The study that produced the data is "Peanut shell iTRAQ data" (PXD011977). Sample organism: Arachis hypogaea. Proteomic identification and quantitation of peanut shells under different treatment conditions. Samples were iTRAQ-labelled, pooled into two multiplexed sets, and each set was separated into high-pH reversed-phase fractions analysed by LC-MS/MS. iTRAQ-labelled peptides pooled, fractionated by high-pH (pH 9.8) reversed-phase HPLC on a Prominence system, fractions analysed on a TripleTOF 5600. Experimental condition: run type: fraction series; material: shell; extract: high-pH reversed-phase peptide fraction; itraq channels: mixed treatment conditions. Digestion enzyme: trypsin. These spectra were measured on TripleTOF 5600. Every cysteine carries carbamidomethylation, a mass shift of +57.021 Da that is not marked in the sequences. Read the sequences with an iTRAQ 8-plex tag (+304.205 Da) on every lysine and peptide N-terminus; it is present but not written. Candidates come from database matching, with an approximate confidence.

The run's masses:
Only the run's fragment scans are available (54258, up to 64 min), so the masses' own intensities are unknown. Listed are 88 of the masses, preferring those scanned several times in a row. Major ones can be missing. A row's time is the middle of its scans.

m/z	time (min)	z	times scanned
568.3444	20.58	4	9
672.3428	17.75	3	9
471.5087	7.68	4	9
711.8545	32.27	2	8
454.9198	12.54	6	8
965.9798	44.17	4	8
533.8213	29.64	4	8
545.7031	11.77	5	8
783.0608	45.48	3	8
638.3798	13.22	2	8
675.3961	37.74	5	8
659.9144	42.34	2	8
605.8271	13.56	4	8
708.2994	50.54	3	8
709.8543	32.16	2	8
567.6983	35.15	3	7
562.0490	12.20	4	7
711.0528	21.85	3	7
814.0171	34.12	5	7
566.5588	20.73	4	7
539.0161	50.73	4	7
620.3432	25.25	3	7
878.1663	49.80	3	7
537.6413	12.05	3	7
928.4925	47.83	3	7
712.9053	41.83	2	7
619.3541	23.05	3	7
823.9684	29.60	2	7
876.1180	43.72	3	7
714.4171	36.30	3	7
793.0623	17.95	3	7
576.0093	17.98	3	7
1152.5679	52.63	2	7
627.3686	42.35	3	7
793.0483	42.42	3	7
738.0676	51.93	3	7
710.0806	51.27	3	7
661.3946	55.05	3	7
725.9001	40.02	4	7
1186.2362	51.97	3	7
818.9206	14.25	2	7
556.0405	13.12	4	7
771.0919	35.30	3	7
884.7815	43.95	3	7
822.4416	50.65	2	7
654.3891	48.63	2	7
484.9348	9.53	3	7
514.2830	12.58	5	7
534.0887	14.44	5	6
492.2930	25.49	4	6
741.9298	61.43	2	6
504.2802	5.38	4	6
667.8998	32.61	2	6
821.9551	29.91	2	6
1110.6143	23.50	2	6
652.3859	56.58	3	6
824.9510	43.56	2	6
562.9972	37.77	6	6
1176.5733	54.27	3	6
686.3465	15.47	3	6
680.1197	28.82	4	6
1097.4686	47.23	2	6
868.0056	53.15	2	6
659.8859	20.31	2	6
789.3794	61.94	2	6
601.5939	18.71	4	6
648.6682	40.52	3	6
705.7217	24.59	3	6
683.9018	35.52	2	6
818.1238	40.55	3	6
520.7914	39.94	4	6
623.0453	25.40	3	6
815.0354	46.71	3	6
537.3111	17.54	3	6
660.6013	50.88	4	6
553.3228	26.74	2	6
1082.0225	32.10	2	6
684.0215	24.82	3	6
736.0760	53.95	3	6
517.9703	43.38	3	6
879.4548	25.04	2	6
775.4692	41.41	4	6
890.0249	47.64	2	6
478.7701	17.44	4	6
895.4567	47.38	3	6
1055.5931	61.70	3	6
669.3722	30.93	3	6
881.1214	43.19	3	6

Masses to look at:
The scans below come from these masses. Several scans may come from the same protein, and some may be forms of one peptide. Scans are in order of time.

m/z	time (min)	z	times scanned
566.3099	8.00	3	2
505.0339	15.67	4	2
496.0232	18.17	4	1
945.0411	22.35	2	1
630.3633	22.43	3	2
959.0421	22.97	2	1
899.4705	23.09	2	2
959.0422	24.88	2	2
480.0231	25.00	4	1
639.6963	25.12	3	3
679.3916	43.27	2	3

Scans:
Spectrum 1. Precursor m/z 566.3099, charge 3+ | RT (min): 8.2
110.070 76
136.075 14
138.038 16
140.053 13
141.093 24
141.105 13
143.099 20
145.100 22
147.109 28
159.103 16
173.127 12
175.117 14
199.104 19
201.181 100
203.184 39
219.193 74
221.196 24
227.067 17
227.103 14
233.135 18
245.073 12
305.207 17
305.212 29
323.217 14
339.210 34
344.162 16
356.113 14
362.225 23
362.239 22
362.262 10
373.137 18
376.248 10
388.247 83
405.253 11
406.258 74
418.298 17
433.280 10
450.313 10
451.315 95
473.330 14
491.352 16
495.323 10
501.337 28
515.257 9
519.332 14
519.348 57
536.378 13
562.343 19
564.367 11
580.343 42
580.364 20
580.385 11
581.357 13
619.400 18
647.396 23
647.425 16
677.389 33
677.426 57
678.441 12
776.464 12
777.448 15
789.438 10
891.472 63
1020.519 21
Peak assignments:
mz,ion
451.32,y1
580.36,y2
677.43,y3
339.21,y3^2
406.26,b1
519.35,b2
647.40,b3
891.47,b5
1020.52,b6
562.34,y2-H2O
789.44,y4-NH3
501.34,b2-H2O
491.35,a2
619.40,a3
373.14,int. QED
305.21,cleaved tag
Putative IDs:
  TLQEDEPEK 99%
Source protein: Large ribosomal subunit protein uL18 C-terminal eukaryotes domain-containing protein (Ahy_B02g057460, A0A445ACF8)

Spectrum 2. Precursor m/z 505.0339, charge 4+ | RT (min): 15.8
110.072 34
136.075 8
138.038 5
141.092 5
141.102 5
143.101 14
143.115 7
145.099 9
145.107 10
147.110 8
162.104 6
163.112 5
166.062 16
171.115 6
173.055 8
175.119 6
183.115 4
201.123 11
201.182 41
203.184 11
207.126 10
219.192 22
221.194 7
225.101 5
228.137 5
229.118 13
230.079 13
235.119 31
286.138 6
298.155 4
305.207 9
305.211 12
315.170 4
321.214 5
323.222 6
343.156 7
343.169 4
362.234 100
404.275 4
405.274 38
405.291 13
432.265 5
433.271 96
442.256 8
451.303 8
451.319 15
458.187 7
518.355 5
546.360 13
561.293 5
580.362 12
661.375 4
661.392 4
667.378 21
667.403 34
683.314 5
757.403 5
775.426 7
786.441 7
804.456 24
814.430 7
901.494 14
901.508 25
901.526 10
Peak assignments:
mz,ion
451.32,y1
580.36,y2
667.40,y3
804.46,y4
901.51,y5
362.23,b1
433.27,b2
546.36,b3
661.38,b4
775.43,b6
786.44,y4-H2O
442.26,y5-H2O^2
405.27,a2
518.36,a3
171.12,int. GL
173.06,int. DG
201.12,int. LD-CO
207.13,int. PH-CO
225.10,int. HS
229.12,int. LD
230.08,int. DGG
235.12,int. PH
286.14,int. LDG
110.07,imm(H)
305.21,cleaved tag
Putative IDs:
  GALDGGLDIPHSEK 99%
Source protein: Large ribosomal subunit protein uL18 C-terminal eukaryotes domain-containing protein (Ahy_B02g057460, A0A445ACF8)

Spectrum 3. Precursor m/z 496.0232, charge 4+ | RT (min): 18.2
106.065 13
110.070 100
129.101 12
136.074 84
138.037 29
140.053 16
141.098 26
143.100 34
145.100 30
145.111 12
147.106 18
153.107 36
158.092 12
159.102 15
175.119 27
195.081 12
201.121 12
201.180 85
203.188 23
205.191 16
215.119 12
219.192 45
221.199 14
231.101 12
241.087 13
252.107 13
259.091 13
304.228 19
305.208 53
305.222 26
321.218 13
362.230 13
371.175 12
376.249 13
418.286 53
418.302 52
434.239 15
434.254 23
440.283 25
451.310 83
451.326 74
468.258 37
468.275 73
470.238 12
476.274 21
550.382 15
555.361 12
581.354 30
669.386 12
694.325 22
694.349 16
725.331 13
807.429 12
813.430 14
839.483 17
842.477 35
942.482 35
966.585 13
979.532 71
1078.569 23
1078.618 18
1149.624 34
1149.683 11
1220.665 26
Peak assignments:
mz,ion
451.33,y1
468.28,b1
581.35,b2
842.48,b5
979.53,b6
1078.62,b7
1149.62,b8
1220.67,b9
440.28,a1
252.11,int. GGH
110.07,imm(H)
136.07,imm(Y)
Putative IDs:
  YIFGGHVAAYM(+15.99)K 99%
Source protein: a variant or close relative of Large ribosomal subunit protein uL18 C-terminal eukaryotes domain-containing protein (Ahy_B02g057460, A0A445ACF8)

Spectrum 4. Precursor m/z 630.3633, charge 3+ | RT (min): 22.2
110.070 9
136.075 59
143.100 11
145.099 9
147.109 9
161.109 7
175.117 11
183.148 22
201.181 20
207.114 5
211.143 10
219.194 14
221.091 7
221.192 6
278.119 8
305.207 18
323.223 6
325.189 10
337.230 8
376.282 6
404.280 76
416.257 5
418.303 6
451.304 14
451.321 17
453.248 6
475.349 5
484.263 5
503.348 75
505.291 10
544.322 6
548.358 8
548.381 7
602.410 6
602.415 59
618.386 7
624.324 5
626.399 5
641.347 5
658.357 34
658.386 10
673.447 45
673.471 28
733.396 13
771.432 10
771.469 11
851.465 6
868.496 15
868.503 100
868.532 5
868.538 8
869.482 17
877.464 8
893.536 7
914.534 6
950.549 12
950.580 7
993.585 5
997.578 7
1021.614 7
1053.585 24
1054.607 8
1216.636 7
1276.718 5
Peak assignments:
mz,ion
175.12,y1
416.26,y3
544.32,y4
658.36,y5
771.43,y6
868.50,y7
1053.59,y10
1216.64,y11
404.28,b1
503.35,b2
602.42,b3
673.45,b4
893.54,b6
950.55,b7
1021.61,b8
641.35,y5-NH3
851.47,y7-NH3
376.28,a1
475.35,a2
183.15,int. PI-CO
211.14,int. PI
221.09,int. YG
136.08,imm(Y)
Putative IDs:
  VVVAYGGAPINQQLR 75%
  other 25%

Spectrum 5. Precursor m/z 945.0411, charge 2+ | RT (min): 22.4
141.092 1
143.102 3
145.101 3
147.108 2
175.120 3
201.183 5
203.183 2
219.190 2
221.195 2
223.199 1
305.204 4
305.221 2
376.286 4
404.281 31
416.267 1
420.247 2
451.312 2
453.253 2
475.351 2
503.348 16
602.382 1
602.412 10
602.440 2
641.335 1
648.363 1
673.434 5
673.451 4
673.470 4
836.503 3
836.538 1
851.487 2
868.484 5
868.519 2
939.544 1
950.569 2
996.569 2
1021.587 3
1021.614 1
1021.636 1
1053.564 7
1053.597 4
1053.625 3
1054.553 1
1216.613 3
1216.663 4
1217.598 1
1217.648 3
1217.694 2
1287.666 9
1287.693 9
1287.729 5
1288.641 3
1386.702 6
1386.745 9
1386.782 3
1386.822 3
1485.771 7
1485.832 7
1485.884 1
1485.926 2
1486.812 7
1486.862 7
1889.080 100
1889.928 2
Peak assignments:
mz,ion
175.12,y1
416.27,y3
868.48,y7
939.54,y8
996.57,y9
1053.56,y10
1216.66,y11
1287.69,y12
1386.75,y13
1485.83,y14
404.28,b1
503.35,b2
602.41,b3
673.45,b4
836.50,b5
950.57,b7
1021.59,b8
641.34,y5-NH3
851.49,y7-NH3
376.29,a1
475.35,a2
Putative IDs:
  VVVAYGGAPINQQLR 75%
  other 25%

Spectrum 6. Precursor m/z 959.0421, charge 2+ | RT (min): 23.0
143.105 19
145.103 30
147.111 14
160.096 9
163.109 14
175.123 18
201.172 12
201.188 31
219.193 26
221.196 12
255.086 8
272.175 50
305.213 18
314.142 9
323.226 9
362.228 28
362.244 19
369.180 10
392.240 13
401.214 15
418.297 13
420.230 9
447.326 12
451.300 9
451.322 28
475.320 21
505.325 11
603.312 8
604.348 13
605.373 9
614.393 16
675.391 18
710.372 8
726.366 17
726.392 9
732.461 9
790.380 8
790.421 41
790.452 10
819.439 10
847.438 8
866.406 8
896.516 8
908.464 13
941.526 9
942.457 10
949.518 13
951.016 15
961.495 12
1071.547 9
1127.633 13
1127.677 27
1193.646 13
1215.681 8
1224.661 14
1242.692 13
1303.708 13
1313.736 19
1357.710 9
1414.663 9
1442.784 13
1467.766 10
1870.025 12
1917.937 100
Peak assignments:
mz,ion
451.32,y1
614.39,y2
1127.68,y7
1242.69,y8
1313.74,y9
1442.78,y10
362.23,b1
475.32,b2
675.39,b4
790.42,b5
847.44,b6
1303.71,b10
1224.66,y8-H2O
1071.55,b8-H2O
447.33,a2
305.21,cleaved tag
Putative IDs:
  GIEADGIETLYK 99%
Source protein: Large ribosomal subunit protein uL18 C-terminal eukaryotes domain-containing protein (Ahy_B02g057460, A0A445ACF8)

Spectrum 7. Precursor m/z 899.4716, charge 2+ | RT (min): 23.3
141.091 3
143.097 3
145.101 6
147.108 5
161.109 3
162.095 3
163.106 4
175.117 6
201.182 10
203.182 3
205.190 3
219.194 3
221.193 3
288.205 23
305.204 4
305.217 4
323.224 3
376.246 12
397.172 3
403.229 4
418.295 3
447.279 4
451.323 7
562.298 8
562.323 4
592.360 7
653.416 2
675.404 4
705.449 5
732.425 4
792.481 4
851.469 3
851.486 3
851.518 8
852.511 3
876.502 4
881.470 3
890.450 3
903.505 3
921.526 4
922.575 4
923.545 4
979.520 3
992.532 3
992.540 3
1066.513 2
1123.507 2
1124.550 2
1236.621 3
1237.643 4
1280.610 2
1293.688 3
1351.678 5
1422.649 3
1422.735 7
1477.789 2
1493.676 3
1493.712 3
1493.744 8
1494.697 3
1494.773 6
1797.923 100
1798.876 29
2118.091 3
Peak assignments:
mz,ion
175.12,y1
288.21,y2
403.23,y3
1066.51,y9
1236.62,y11
376.25,b1
447.28,b2
562.32,b3
675.40,b4
732.43,b5
1493.71,b12-NH3
890.45,p-H2O^2
1797.92,p
Putative IDs:
  AADLGSGYQLDDIR 99%
Source protein: AT hook motif-containing protein (Ahy_B01g052368, A0A445APE9)

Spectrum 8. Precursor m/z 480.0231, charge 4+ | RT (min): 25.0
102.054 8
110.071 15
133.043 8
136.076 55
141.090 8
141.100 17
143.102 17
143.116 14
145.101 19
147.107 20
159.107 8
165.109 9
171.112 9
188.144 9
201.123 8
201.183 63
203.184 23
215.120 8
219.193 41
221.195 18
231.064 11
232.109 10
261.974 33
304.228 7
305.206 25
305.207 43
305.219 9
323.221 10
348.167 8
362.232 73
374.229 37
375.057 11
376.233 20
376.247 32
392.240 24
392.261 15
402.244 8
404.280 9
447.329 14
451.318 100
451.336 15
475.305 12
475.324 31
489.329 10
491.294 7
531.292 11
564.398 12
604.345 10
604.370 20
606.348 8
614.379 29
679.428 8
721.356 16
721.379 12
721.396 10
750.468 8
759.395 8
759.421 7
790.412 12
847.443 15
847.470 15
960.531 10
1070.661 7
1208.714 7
The same neutral mass as scan 6, in a different charge state, but 2 min later. The peaks in common include scan 6's b1, b2, b5, b6, y1 and y2.
Peak assignments:
mz,ion
451.32,y1
614.38,y2
362.23,b1
475.32,b2
604.37,b3
790.41,b5
847.44,b6
960.53,b7
447.33,a2
102.05,imm(E)
136.08,imm(Y)
Putative IDs:
  GIEADGIETLYK 99%
Source protein: Large ribosomal subunit protein uL18 C-terminal eukaryotes domain-containing protein (Ahy_B02g057460, A0A445ACF8)

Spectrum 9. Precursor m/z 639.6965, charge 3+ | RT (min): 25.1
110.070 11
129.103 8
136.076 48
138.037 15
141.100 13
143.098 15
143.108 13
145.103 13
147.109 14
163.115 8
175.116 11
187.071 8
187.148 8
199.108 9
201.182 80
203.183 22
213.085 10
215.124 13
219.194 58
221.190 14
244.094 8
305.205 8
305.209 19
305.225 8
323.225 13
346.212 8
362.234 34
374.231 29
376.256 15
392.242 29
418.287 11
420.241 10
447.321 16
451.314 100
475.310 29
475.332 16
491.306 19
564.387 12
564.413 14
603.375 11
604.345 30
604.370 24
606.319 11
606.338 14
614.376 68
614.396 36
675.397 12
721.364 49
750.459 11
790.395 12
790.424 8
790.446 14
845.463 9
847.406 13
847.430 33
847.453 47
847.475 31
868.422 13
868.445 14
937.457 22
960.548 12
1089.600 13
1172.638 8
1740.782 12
Same neutral mass as scan 6, in a different charge state, but 2 min later. Recurring here: scan 6's b1, b2, b4, b5, b6 and y1.
Peak assignments:
mz,ion
451.31,y1
614.38,y2
362.23,b1
475.31,b2
604.37,b3
675.40,b4
790.42,b5
847.45,b6
960.55,b7
447.32,a2
244.09,int. ADG
136.08,imm(Y)
Putative IDs:
  GIEADGIETLYK 99%
Source protein: Large ribosomal subunit protein uL18 C-terminal eukaryotes domain-containing protein (Ahy_B02g057460, A0A445ACF8)

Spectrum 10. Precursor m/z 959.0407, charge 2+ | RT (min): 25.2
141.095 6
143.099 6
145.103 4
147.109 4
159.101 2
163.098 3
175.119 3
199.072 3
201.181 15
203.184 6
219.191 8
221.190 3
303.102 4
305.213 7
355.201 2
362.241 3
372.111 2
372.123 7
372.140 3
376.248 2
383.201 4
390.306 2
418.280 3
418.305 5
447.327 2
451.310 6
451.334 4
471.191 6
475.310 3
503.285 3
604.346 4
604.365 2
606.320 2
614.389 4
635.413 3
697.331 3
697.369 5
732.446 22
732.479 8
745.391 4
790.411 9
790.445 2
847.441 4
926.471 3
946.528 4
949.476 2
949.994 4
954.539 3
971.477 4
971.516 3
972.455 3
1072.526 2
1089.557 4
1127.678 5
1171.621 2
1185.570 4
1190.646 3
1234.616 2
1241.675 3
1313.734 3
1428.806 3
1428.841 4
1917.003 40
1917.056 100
The same neutral mass as scan 9, at another charge and at about the same time. Shared peaks include that scan's b1, b2, b3, b5, b6, y1 and y2.
Peak assignments:
mz,ion
451.31,y1
614.39,y2
1127.68,y7
1313.73,y9
362.24,b1
475.31,b2
604.37,b3
790.41,b5
847.44,b6
1089.56,b8
447.33,a2
305.21,cleaved tag
Putative IDs:
  GIEADGIETLYK 90%
Source protein: Large ribosomal subunit protein uL18 C-terminal eukaryotes domain-containing protein (Ahy_B02g057460, A0A445ACF8)

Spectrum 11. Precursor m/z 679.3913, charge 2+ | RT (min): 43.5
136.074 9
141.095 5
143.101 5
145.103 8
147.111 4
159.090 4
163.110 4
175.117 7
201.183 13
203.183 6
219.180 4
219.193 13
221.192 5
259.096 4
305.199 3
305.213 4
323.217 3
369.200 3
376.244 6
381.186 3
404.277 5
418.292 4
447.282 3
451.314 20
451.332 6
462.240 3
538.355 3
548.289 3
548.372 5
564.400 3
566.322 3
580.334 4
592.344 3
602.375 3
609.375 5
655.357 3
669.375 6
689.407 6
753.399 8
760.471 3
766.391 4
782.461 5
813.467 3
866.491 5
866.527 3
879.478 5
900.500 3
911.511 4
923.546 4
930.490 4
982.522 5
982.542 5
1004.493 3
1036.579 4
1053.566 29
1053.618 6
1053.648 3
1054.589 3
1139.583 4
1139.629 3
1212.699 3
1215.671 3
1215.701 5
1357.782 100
Peak assignments:
mz,ion
175.12,y1
669.38,y5
782.46,y6
911.51,y7
982.54,y8
376.24,b1
447.28,b2
689.41,b4
1357.78,p
136.07,imm(Y)
305.21,cleaved tag
Putative IDs:
  AAELAYFLR 90%
Source protein: Photosystem I assembly protein Ycf4 (Ahy_A01g002244, A0A445EQD1)

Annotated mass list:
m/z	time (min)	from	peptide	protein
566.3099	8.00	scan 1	TLQEDEPEK	Large ribosomal subunit protein uL18 C-terminal eukaryotes domain-containing protein (A0A445ACF8)
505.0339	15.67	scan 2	GALDGGLDIPHSEK	Large ribosomal subunit protein uL18 C-terminal eukaryotes domain-containing protein (A0A445ACF8)
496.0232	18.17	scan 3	YIFGGHVAAYM(+15.99)K	a variant or close relative of Large ribosomal subunit protein uL18 C-terminal eukaryotes domain-containing protein (A0A445ACF8)
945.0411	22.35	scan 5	VVVAYGGAPINQQLR (uncertain)	-
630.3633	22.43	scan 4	VVVAYGGAPINQQLR (uncertain)	-
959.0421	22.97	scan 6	GIEADGIETLYK	Large ribosomal subunit protein uL18 C-terminal eukaryotes domain-containing protein (A0A445ACF8)
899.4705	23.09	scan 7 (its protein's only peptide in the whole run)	AADLGSGYQLDDIR	AT hook motif-containing protein (A0A445APE9) (rests on one peptide)
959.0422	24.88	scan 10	GIEADGIETLYK	Large ribosomal subunit protein uL18 C-terminal eukaryotes domain-containing protein (A0A445ACF8)
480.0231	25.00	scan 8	GIEADGIETLYK	Large ribosomal subunit protein uL18 C-terminal eukaryotes domain-containing protein (A0A445ACF8)
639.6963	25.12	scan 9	GIEADGIETLYK	Large ribosomal subunit protein uL18 C-terminal eukaryotes domain-containing protein (A0A445ACF8)
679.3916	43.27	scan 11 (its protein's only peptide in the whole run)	AAELAYFLR	Photosystem I assembly protein Ycf4 (A0A445EQD1) (rests on one peptide)

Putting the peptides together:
- Scans 1, 2, 3, 6, 8, 9 and 10: 4 peptides of Large ribosomal subunit protein uL18 C-terminal eukaryotes domain-containing protein (Ahy_B02g057460, A0A445ACF8) or of its close relatives.